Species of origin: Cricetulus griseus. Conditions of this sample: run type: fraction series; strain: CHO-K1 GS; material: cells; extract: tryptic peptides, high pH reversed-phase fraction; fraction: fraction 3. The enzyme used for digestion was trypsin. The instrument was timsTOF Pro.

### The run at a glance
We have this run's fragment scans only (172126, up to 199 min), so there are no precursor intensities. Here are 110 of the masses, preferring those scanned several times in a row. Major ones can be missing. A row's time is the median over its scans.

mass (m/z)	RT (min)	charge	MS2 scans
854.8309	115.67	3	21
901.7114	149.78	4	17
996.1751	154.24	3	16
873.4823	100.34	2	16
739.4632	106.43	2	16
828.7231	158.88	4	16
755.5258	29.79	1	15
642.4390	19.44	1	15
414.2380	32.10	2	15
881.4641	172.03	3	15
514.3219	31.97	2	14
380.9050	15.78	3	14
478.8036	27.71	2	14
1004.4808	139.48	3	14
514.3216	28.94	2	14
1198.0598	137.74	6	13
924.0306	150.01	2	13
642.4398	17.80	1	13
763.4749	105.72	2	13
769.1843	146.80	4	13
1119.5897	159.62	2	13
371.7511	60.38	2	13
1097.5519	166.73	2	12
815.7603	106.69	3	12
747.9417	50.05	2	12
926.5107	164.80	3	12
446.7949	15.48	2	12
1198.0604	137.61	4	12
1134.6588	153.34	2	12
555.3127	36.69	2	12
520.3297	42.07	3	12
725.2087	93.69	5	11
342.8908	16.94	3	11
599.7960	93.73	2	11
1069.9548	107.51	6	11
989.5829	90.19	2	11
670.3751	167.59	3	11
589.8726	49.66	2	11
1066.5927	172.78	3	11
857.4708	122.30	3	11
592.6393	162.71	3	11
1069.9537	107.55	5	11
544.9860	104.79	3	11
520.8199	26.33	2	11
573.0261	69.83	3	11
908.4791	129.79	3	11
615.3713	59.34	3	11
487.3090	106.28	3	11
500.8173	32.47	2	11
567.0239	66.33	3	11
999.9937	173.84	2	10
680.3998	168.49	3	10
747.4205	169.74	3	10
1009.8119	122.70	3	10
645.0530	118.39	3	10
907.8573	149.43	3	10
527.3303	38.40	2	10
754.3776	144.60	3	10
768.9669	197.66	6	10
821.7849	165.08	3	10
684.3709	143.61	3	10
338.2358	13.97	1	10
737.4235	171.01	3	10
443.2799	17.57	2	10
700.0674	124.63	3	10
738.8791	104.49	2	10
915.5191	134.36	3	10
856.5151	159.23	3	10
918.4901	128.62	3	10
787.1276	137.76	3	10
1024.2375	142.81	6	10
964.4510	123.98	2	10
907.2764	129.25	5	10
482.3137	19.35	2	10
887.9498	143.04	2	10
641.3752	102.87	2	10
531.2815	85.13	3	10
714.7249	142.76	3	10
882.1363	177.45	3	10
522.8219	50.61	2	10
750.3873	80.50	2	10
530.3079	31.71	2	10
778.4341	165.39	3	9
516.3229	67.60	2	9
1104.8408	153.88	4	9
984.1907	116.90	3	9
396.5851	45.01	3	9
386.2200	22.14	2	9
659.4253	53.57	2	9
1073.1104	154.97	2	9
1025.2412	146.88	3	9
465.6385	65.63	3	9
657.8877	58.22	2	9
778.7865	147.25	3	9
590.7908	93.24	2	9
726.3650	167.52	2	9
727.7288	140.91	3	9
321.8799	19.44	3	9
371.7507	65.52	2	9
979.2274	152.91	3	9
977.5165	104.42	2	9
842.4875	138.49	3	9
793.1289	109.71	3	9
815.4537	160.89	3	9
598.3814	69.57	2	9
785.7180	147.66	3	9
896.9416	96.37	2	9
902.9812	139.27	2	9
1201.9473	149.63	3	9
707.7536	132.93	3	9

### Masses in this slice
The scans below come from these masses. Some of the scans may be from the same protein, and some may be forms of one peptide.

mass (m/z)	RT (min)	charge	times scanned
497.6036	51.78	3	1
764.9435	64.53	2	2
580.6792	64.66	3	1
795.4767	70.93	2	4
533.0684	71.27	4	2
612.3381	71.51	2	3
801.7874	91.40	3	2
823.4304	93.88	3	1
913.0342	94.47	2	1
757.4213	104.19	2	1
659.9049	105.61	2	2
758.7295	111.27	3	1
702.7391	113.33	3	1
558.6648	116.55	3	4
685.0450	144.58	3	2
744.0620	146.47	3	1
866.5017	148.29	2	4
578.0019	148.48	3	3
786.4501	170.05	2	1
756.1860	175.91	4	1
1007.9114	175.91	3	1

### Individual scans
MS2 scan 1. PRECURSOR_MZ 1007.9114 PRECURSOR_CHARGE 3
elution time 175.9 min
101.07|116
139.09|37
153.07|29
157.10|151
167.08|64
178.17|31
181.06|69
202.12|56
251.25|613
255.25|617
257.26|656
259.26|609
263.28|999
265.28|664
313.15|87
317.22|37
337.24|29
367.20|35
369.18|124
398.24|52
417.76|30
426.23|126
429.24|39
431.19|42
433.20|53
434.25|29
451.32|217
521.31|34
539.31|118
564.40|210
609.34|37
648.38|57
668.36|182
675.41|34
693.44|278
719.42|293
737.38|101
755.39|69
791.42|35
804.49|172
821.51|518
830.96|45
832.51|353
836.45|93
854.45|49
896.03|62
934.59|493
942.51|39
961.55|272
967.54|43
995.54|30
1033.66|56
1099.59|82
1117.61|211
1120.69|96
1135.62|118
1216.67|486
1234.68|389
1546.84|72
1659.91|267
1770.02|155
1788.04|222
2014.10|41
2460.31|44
Sequence: [TMTpro]-EITAIESSVPSQLLESVLQELK[TMTpro] (0.99)
From: Nuclear pore complex protein Nup155 (Nup155, A0A8C2N6I4)
Fragment ions: {"immonium Q": 101.07, "internal PSQ": 313.15, "internal PSQL": 426.23, "b1": 434.25, "y1": 451.32, "y2": 564.40, "b3": 648.38, "internal PSQLLE": 668.36, "y3": 693.44, "b4": 719.42, "y4-NH3": 804.49, "y4": 821.51, "b5": 832.51, "y5": 934.59, "b6": 961.55, "y6": 1033.66, "b8-H2O": 1117.61, "y7": 1120.69, "b8": 1135.62, "b9-H2O": 1216.67, "b9": 1234.68, "b12": 1546.84, "b13": 1659.91, "y13-H2O": 1770.02, "y13": 1788.04}

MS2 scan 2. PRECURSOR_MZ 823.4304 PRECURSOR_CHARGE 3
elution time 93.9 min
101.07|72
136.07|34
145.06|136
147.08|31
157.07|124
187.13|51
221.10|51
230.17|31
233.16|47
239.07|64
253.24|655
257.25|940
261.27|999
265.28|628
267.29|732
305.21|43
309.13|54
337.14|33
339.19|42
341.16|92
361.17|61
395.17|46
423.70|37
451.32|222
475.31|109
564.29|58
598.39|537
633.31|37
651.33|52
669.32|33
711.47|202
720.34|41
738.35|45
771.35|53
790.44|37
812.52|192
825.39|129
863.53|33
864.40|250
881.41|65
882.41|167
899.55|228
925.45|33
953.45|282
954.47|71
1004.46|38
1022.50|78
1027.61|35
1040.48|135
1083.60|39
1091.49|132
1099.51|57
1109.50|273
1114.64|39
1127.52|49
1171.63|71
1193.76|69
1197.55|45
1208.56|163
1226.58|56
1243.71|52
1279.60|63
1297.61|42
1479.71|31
Sequence: [TMTpro]-DGSSSSGASSVAGSQSTLFK[TMTpro] (0.99)
From: Protein unc-84-like B (Sun2, G3I2J5)
Fragment ions: {"cleaved tag": 305.21, "y1": 451.32, "b3": 564.29, "y2": 598.39, "b4-H2O": 633.31, "b4": 651.33, "y3": 711.47, "b5-H2O": 720.34, "b5": 738.35, "y4": 812.52, "b6": 825.39, "b7-H2O": 864.40, "b7": 882.41, "y5": 899.55, "a8": 925.45, "b8": 953.45, "y6": 1027.61, "b9": 1040.48, "b10-H2O": 1109.50, "y7": 1114.64, "b10": 1127.52, "b11-H2O": 1208.56, "b11": 1226.58, "b12-H2O": 1279.60, "b12": 1297.61}

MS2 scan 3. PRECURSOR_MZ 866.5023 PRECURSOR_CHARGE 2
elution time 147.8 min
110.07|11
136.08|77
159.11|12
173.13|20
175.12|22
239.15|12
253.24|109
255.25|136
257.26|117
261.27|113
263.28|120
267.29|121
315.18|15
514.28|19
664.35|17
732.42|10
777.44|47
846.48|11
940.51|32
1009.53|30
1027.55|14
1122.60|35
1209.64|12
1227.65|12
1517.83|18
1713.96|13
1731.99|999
Sequence: [TMTpro]-ELGQLEAQLASLR (0.60)
From: Protein unc-84-like B (Sun2, G3I2J5), if the peptide is right
Fragment ions: {"y1": 175.12, "b4": 732.42, "parent": 1731.99}

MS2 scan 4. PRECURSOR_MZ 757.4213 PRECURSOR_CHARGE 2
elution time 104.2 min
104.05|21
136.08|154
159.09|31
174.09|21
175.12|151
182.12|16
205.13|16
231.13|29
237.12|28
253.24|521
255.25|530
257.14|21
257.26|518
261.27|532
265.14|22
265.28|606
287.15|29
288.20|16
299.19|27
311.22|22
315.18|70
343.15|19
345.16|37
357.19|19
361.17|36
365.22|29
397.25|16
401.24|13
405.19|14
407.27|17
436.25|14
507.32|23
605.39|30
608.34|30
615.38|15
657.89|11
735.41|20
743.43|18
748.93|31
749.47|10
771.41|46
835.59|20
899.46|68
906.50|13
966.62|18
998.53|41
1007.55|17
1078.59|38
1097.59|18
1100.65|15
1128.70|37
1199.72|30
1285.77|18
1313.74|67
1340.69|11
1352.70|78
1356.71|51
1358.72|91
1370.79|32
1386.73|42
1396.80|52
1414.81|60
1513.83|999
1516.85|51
Sequence: [TMTpro]-MATYQVVELR (0.90)
From: Protein unc-84-like B (Sun2, G3I2J5)
Fragment ions: {"immonium M": 104.05, "immonium Y": 136.08, "y1": 175.12, "y2": 288.20, "y5-H2O^2": 299.19, "b1": 436.25, "b3": 608.34, "y5": 615.38, "b4": 771.41, "b5": 899.46, "y7": 906.50, "b6": 998.53, "y8": 1007.55, "y9": 1078.59, "b7": 1097.59, "parent": 1513.83}

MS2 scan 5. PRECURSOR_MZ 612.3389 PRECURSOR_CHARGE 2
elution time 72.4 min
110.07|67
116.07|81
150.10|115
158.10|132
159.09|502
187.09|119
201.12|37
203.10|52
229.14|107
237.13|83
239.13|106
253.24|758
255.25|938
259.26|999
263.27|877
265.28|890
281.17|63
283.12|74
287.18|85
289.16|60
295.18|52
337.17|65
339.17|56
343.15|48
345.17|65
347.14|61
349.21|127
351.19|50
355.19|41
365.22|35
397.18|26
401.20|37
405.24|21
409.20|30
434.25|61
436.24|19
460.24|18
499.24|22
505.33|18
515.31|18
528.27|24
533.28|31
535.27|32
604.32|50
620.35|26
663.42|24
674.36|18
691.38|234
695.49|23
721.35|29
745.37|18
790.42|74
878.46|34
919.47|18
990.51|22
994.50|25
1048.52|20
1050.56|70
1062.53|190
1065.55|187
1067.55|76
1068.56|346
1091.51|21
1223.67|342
Sequence: [TMTpro]-EVSAWATR (0.30)
From: Nuclear pore complex protein Nup155 (Nup155, A0A8C2N6I4), if the peptide is right
Fragment ions: {"immonium W": 159.09, "b1": 434.25, "b2-H2O": 515.31, "y4": 533.28, "y5": 604.32, "b3": 620.35, "y7": 790.42, "parent": 1223.67}

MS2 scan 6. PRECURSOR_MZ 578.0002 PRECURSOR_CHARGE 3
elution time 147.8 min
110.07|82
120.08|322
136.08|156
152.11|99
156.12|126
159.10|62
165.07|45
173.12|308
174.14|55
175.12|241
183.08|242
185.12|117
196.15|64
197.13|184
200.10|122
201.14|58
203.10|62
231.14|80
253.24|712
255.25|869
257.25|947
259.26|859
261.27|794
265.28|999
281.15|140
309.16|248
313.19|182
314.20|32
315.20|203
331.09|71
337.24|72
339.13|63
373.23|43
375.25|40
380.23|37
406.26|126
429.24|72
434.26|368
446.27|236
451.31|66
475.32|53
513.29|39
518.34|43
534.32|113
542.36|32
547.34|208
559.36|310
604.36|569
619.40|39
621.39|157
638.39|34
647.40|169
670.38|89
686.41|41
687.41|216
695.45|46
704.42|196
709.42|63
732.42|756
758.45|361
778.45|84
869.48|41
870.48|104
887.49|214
Sequence: [TMTpro]-ELGQLEAQLASLR (0.99)
From: Protein unc-84-like B (Sun2, G3I2J5)
Fragment ions: {"y1": 175.12, "internal AQL": 313.19, "a1": 406.26, "y4-NH3": 429.24, "b1": 434.26, "y4": 446.27, "b2": 547.34, "y5": 559.36, "b3": 604.36, "y6-NH3": 670.38, "y6": 687.41, "a4": 704.42, "b4": 732.42, "y7": 758.45, "y8-H2O": 869.48, "y8-NH3": 870.48, "y8": 887.49}

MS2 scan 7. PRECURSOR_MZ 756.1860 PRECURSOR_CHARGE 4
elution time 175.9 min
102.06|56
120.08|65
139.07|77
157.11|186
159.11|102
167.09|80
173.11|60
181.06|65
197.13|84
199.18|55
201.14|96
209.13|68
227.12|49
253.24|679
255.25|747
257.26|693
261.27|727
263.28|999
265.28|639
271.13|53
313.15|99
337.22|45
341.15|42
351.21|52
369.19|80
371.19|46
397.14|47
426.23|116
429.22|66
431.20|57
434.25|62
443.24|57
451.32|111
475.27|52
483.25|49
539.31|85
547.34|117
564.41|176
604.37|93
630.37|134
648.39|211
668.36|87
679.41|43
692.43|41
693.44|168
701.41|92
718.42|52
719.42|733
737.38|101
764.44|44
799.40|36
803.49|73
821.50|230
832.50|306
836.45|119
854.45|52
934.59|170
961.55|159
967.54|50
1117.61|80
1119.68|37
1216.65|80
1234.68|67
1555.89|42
Same neutral mass as scan 1, at another charge and at about the same time. The peaks in common include that scan's b5, b6, b9, y1, y2, y3, y4 and y5.
Sequence: [TMTpro]-EITAIESSVPSQLLESVLQELK[TMTpro] (0.99)
From: Nuclear pore complex protein Nup155 (Nup155, A0A8C2N6I4)
Fragment ions: {"internal PSQ": 313.15, "internal LQE": 371.19, "internal PSQL": 426.23, "b1": 434.25, "y1": 451.32, "internal PSQLL": 539.31, "b2": 547.34, "y2": 564.41, "b3-H2O": 630.37, "b3": 648.39, "internal PSQLLE": 668.36, "y3": 693.44, "b4-H2O": 701.41, "b4": 719.42, "y4-H2O": 803.49, "y4": 821.50, "b5": 832.50, "y5": 934.59, "b6": 961.55, "b8-H2O": 1117.61, "b9": 1234.68}

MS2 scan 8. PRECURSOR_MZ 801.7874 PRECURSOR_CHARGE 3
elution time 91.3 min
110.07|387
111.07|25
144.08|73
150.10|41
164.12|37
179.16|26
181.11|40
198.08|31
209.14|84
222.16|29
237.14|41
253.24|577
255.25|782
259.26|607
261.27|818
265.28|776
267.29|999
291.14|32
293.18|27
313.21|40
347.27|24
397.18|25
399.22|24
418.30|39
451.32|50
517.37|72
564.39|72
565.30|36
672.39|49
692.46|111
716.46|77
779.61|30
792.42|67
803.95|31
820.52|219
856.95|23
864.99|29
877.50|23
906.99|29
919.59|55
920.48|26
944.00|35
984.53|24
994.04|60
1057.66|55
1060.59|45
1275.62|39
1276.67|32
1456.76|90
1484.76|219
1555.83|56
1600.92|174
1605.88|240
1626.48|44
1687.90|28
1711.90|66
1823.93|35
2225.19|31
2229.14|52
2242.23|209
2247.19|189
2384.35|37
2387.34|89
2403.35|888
Sequence: [TMTpro]-IVQASQESEAHVQQLK[TMTpro] (0.99)
From: Protein unc-84-like B (Sun2, G3I2J5)
Fragment ions: {"immonium H": 110.07, "b1": 418.30, "y1": 451.32, "b2": 517.37, "y9^2": 672.39, "y3": 692.46, "b4": 716.46, "b12^2": 792.42, "y4": 820.52, "y5": 919.59, "b14^2": 920.48, "y14^2": 944.00, "y15-H2O^2": 984.53, "b7": 1060.59, "b9": 1276.67, "b11": 1484.76, "y12": 1687.90, "b13": 1711.90, "parent": 2403.35}

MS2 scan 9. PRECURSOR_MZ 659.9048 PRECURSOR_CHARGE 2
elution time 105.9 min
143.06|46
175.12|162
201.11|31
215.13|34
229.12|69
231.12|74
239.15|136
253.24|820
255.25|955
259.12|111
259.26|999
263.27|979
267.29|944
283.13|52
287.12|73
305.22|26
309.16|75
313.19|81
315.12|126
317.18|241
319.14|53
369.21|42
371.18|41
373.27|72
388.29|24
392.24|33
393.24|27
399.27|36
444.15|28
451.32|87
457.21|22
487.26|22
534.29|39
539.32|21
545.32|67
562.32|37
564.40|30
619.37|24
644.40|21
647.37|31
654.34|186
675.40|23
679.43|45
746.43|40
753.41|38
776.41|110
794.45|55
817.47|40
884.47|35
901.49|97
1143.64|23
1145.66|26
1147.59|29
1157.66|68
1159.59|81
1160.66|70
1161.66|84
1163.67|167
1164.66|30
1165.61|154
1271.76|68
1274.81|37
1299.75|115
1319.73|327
Sequence: [TMTpro]-QELAALTLR (0.90)
From: Protein unc-84-like B (Sun2, G3I2J5)
Fragment ions: {"y1": 175.12, "b2": 562.32, "y6": 644.40, "b3": 675.40, "b4": 746.43, "b5": 817.47}
Apparently also in the isolation window: [TMTpro]-DNLEWLAR (2+), giving y4 545.32, b3 647.37, b4 776.41, y7 901.49

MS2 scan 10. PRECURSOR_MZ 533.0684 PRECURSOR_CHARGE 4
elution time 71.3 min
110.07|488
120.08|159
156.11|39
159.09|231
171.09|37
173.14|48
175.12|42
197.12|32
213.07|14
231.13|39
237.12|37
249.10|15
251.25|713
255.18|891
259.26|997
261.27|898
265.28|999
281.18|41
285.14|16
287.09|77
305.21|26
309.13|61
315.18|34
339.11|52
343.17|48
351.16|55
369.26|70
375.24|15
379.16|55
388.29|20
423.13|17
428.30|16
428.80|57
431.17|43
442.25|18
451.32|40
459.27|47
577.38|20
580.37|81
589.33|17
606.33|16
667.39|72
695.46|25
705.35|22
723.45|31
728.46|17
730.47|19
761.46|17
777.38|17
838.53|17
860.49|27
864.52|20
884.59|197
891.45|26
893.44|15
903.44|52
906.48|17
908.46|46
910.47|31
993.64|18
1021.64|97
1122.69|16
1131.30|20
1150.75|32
Sequence: [TMTpro]-K[TMTpro]FHEAQLSEK[TMTpro] (0.90)
From: Nuclear pore complex protein Nup155 (Nup155, A0A8C2N6I4)
Fragment ions: {"immonium H": 110.07, "cleaved tag": 305.21, "b1^2": 369.26, "y1": 451.32, "y3": 667.39, "b2": 884.59, "a3": 993.64, "b3": 1021.64}

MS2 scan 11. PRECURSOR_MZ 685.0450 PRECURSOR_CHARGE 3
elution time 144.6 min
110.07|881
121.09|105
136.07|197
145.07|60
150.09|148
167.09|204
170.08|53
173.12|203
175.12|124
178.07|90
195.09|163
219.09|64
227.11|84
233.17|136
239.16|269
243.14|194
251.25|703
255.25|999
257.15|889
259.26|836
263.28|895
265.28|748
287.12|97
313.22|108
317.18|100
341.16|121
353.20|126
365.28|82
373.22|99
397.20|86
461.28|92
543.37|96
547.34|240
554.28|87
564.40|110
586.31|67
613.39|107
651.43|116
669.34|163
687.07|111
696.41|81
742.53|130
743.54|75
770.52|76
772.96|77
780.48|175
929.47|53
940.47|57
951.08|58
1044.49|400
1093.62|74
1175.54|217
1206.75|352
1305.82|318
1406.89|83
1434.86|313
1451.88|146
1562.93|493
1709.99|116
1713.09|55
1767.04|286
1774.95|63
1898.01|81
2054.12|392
Sequence: [TMTpro]-RVPLPPELVEQFGHM (0.98)
From: Nuclear pore complex protein Nup155 (Nup155, A0A8C2N6I4)
Fragment ions: {"immonium H": 110.07, "y2": 287.12, "b2-NH3": 543.37, "b7^2": 547.34, "a4": 742.53, "b4": 770.52, "b11-H2O^2": 772.96, "b8": 1206.75, "b9": 1305.82, "b10": 1434.86, "b11": 1562.93, "b12": 1709.99, "b13": 1767.04}

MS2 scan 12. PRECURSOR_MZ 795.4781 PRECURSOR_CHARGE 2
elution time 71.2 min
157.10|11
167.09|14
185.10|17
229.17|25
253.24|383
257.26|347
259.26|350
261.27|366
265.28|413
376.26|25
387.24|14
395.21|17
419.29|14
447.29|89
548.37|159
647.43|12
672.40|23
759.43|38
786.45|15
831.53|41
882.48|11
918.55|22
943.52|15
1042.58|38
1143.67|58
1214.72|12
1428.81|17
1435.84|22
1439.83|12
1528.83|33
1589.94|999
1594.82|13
Sequence: [TMTpro]-AAPQSPSVPK[TMTpro] (0.99)
From: Nuclear pore complex protein Nup155 (Nup155, A0A8C2N6I4)
Fragment ions: {"b1": 376.26, "a2": 419.29, "b2": 447.29, "y2": 548.37, "y3": 647.43, "b4": 672.40, "b5": 759.43, "y5": 831.53, "y6": 918.55, "b7": 943.52, "b8": 1042.58, "y8": 1143.67, "y9": 1214.72, "parent": 1589.94}

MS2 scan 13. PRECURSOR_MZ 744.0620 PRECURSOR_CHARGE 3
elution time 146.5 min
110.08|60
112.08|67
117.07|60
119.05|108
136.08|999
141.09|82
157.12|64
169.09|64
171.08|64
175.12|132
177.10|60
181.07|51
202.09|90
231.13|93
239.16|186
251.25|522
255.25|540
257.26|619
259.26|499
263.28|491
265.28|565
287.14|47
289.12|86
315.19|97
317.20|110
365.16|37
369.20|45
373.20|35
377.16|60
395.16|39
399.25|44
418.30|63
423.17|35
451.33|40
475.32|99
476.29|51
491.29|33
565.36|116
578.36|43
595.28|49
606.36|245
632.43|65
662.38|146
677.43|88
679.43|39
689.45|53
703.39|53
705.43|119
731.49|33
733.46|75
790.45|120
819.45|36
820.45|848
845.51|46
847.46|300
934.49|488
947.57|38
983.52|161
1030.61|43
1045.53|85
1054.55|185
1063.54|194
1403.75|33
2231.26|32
Sequence: [TMTpro]-IGMVDYALESGGASVISTR (0.99)
From: Protein unc-84-like B (Sun2, G3I2J5)
Fragment ions: {"immonium Y": 136.08, "y1": 175.12, "b1": 418.30, "b2": 475.32, "y4": 476.29, "a3": 578.36, "b3": 606.36, "y6": 662.38, "a4": 677.43, "b4": 705.43, "b5": 820.45, "y9": 847.46, "y10": 934.49, "b6": 983.52, "y11-H2O": 1045.53, "b7": 1054.55, "y11": 1063.54}

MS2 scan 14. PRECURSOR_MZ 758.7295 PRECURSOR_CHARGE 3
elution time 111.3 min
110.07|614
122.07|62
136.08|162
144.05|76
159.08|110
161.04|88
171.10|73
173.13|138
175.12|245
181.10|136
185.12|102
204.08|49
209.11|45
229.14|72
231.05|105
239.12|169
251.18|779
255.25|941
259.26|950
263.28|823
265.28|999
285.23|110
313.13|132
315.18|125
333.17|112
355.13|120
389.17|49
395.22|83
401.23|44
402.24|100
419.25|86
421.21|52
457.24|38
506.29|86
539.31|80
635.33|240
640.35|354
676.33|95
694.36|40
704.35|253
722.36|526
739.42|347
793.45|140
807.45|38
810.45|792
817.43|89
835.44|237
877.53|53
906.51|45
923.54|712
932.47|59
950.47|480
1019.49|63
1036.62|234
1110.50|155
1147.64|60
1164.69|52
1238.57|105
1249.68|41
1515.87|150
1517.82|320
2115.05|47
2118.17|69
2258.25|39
Sequence: [TMTpro]-NSESLDC[Carbamidomethyl]QLLAVTHAGVR (0.99)
From: Nuclear pore complex protein Nup155 (Nup155, A0A8C2N6I4)
Fragment ions: {"immonium H": 110.07, "y1": 175.12, "y4": 402.24, "b1": 419.25, "b2": 506.29, "b3": 635.33, "y6": 640.35, "a4": 694.36, "b4-H2O": 704.35, "b4": 722.36, "y7": 739.42, "a5": 807.45, "y8": 810.45, "b5-H2O": 817.43, "b5": 835.44, "y9-NH3": 906.51, "y9": 923.54, "b6-H2O": 932.47, "b6": 950.47, "y10": 1036.62, "b7": 1110.50, "y11-NH3": 1147.64, "y11": 1164.69, "b8": 1238.57}

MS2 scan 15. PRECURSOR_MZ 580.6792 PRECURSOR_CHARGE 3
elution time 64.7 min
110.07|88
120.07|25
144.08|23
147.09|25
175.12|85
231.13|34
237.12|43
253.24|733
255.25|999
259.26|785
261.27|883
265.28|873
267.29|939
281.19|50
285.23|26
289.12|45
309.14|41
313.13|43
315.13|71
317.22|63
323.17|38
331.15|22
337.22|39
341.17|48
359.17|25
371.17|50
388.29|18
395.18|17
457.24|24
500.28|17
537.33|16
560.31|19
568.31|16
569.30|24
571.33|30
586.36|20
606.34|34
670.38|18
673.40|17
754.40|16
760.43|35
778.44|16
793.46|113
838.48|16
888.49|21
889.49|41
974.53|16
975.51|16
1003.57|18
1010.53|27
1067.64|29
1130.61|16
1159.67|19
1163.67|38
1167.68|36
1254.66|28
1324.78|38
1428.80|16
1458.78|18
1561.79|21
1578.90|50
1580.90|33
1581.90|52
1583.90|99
Sequence: [TMTpro]-DK[TMTpro]GASSGLLQR (0.90)
From: Protein unc-84-like B (Sun2, G3I2J5)
Fragment ions: {"y1": 175.12, "y5": 586.36, "b7^2": 606.34, "y6": 673.40, "y7": 760.43, "y9": 888.49, "b5": 1067.64, "b8": 1324.78}

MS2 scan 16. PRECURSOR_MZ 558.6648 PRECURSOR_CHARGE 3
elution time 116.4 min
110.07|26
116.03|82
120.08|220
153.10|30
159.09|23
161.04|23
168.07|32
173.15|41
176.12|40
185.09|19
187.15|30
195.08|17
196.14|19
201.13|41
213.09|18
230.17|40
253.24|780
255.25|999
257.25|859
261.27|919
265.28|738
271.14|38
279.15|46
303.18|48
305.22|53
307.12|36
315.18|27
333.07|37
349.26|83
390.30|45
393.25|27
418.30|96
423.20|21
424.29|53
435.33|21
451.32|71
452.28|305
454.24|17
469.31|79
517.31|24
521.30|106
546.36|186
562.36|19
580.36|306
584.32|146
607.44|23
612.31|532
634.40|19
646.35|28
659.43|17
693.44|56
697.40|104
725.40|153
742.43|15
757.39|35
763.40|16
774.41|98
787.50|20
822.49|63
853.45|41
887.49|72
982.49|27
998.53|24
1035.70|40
Sequence: [TMTpro]-IQLQIQETLQR (0.90)
From: Nuclear pore complex protein Nup155 (Nup155, A0A8C2N6I4)
Fragment ions: {"y2": 303.18, "cleaved tag": 305.22, "a1": 390.30, "b1": 418.30, "y4": 517.31, "b2": 546.36, "y5": 646.35, "y6": 774.41, "b4": 787.50, "y7": 887.49, "y8-NH3": 998.53}

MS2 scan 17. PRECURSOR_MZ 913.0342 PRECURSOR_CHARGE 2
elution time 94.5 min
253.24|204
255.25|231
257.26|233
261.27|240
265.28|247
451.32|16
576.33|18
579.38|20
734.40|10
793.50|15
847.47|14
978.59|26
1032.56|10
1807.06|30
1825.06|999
Sequence: [TMTpro]-EAAASLGQTLQK[TMTpro] (0.90)
From: Protein unc-84-like B (Sun2, G3I2J5)
Fragment ions: {"y1": 451.32, "b3": 576.33, "y2": 579.38, "b5": 734.40, "y4": 793.50, "b6": 847.47, "y6": 978.59, "b8": 1032.56, "parent": 1825.06}

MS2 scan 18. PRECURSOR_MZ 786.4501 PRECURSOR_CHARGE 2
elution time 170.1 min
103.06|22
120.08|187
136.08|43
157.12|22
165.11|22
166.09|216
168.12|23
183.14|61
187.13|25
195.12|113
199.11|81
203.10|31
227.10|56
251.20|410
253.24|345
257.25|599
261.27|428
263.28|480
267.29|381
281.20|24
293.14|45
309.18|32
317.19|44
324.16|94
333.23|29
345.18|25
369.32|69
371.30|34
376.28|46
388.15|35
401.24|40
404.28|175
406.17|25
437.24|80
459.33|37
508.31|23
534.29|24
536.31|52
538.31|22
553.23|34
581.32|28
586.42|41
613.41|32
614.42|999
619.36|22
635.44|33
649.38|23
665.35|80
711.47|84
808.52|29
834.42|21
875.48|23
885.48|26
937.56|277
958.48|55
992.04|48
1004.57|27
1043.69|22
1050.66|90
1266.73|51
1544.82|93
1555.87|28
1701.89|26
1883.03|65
Sequence: [TMTpro]-VPLPPELVEQF (0.98)
From: Nuclear pore complex protein Nup155 (Nup155, A0A8C2N6I4)
Fragment ions: {"immonium F": 120.08, "y1": 166.09, "internal PPE": 324.16, "a1": 376.28, "b1": 404.28, "y3-NH3": 406.17, "internal LPPE": 437.24, "internal PLPPE": 534.29, "a3": 586.42, "b3": 614.42, "internal PPELVE": 665.35, "b4": 711.47, "b5": 808.52, "b6": 937.56, "y8": 958.48, "b7": 1050.66}

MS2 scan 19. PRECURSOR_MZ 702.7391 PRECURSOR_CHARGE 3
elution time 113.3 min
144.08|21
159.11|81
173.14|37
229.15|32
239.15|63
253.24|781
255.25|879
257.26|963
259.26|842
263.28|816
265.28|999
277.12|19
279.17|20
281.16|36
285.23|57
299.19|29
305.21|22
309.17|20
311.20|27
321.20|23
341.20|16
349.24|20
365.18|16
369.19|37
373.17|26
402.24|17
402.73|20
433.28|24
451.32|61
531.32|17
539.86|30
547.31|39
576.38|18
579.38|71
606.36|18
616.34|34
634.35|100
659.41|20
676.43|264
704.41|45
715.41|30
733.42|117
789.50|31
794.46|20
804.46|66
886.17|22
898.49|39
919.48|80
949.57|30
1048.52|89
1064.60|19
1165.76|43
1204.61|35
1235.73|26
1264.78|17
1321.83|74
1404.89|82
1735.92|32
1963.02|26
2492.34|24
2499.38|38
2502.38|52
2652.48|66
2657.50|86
Sequence: [TMTpro]-QNSVADEVGLLPQK[TMTpro] (0.90)
From: Protein unc-84-like B (Sun2, G3I2J5)
Fragment ions: {"cleaved tag": 305.21, "b1": 433.28, "y1": 451.32, "b2": 547.31, "y2": 579.38, "a3": 606.36, "b3-H2O": 616.34, "b3": 634.35, "y3-NH3": 659.41, "y3": 676.43, "b4-H2O": 715.41, "b4": 733.42, "b5": 804.46, "b6": 919.48, "b7": 1048.52, "b9": 1204.61}

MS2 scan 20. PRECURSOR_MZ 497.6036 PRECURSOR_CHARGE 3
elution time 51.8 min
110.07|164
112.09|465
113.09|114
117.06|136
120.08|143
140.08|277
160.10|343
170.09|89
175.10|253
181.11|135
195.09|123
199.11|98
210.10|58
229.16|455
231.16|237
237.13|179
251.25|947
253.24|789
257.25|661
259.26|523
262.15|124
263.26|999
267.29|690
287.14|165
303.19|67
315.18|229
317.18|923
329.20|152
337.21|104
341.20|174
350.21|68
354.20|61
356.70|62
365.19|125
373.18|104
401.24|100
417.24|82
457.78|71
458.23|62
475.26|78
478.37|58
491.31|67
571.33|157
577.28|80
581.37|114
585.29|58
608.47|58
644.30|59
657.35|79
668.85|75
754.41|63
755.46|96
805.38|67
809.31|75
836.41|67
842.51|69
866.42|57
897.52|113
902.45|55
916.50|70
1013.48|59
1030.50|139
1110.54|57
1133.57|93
Sequence: [TMTpro]-RQPEVWESR (0.90)
From: Protein unc-84-like B (Sun2, G3I2J5)
Fragment ions: {"immonium R-NH3": 112.09, "b1^2": 231.16, "y2": 262.15, "y3-H2O": 373.18, "b5^2": 457.78, "y4": 577.28, "y6": 805.38, "b5-NH3": 897.52, "y7": 902.45, "y8-NH3": 1013.48, "y8": 1030.50}

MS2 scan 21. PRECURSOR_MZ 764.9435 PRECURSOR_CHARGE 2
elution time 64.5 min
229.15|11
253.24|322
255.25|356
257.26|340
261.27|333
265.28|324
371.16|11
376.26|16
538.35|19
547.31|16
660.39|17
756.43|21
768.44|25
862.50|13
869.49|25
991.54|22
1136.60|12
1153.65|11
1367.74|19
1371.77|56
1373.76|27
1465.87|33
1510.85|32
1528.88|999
Sequence: [TMTpro]-ANGLTTESK[TMTpro] (0.90)
From: Protein unc-84-like B (Sun2, G3I2J5)
Fragment ions: {"y2": 538.35, "b3": 547.31, "b4": 660.39, "parent-NH3^2": 756.43, "y4": 768.44, "b6": 862.50, "y5": 869.49, "b7": 991.54, "y8-NH3": 1136.60, "y8": 1153.65, "parent": 1528.88}

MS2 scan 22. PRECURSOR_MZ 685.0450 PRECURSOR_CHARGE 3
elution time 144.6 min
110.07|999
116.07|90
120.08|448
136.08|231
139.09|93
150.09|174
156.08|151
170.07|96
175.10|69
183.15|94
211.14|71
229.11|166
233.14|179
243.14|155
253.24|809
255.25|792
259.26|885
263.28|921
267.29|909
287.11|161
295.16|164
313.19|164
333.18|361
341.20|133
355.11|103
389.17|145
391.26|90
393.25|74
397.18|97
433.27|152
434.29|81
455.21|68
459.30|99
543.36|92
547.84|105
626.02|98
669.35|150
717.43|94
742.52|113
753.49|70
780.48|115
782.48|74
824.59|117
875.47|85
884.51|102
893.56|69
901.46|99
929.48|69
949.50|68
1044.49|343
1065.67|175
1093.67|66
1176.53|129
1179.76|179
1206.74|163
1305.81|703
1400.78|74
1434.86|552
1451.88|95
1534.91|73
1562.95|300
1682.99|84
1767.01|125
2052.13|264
The same precursor as scan 11 and at about the same time. Shared peaks include scan 11's b8, b9, b10, b11, b13 and y2.
Sequence: [TMTpro]-RVPLPPELVEQFGHM (0.95)
From: Nuclear pore complex protein Nup155 (Nup155, A0A8C2N6I4)
Fragment ions: {"immonium H": 110.07, "immonium F": 120.08, "y2": 287.11, "b5^2": 434.29, "b2-NH3": 543.36, "b4-NH3": 753.49, "a7": 1065.67, "b7": 1093.67, "b8": 1206.74, "b9": 1305.81, "b10": 1434.86, "a11": 1534.91, "b11": 1562.95, "b13": 1767.01}

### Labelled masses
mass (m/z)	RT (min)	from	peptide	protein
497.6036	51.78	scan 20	[TMTpro]-RQPEVWESR	Sun2
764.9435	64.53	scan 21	[TMTpro]-ANGLTTESK[TMTpro]	Sun2
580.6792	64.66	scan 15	[TMTpro]-DK[TMTpro]GASSGLLQR	Sun2
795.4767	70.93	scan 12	[TMTpro]-AAPQSPSVPK[TMTpro]	Nup155
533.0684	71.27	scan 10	[TMTpro]-K[TMTpro]FHEAQLSEK[TMTpro]	Nup155
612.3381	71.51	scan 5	[TMTpro]-EVSAWATR (only a guess)	Nup155, if the peptide is right
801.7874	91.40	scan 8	[TMTpro]-IVQASQESEAHVQQLK[TMTpro]	Sun2
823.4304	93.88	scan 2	[TMTpro]-DGSSSSGASSVAGSQSTLFK[TMTpro]	Sun2
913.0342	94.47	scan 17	[TMTpro]-EAAASLGQTLQK[TMTpro]	Sun2
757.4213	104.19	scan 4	[TMTpro]-MATYQVVELR	Sun2
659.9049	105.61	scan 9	[TMTpro]-QELAALTLR	Sun2
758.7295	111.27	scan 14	[TMTpro]-NSESLDC[Carbamidomethyl]QLLAVTHAGVR	Nup155
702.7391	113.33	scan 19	[TMTpro]-QNSVADEVGLLPQK[TMTpro]	Sun2
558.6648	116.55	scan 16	[TMTpro]-IQLQIQETLQR	Nup155
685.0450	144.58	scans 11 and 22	[TMTpro]-RVPLPPELVEQFGHM	Nup155
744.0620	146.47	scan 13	[TMTpro]-IGMVDYALESGGASVISTR	Sun2
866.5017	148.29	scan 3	[TMTpro]-ELGQLEAQLASLR (uncertain)	Sun2, if the peptide is right
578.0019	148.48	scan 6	[TMTpro]-ELGQLEAQLASLR	Sun2
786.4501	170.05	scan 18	[TMTpro]-VPLPPELVEQF	Nup155
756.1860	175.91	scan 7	[TMTpro]-EITAIESSVPSQLLESVLQELK[TMTpro]	Nup155
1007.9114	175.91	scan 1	[TMTpro]-EITAIESSVPSQLLESVLQELK[TMTpro]	Nup155

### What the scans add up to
- Scans 1, 7, 10, 11, 12, 14, 16, 18 and 22: 7 peptides of Nuclear pore complex protein Nup155 (Nup155, A0A8C2N6I4). These scans cover residues 87-101, 351-368, 695-716, 767-776, 989-998 and 1154-1164 of its 1392 residues. Scan 5 may belong here too.
- Scans 2, 4, 6, 8, 9, 13, 15, 17, 19, 20 and 21: 11 peptides of Protein unc-84-like B (Sun2, G3I2J5). These scans cover residues 17-36, 124-132, 269-277, 390-405, 423-458, 481-491, 519-530, 557-575 and 697-706 of its 730 residues. Scan 3 may belong here too.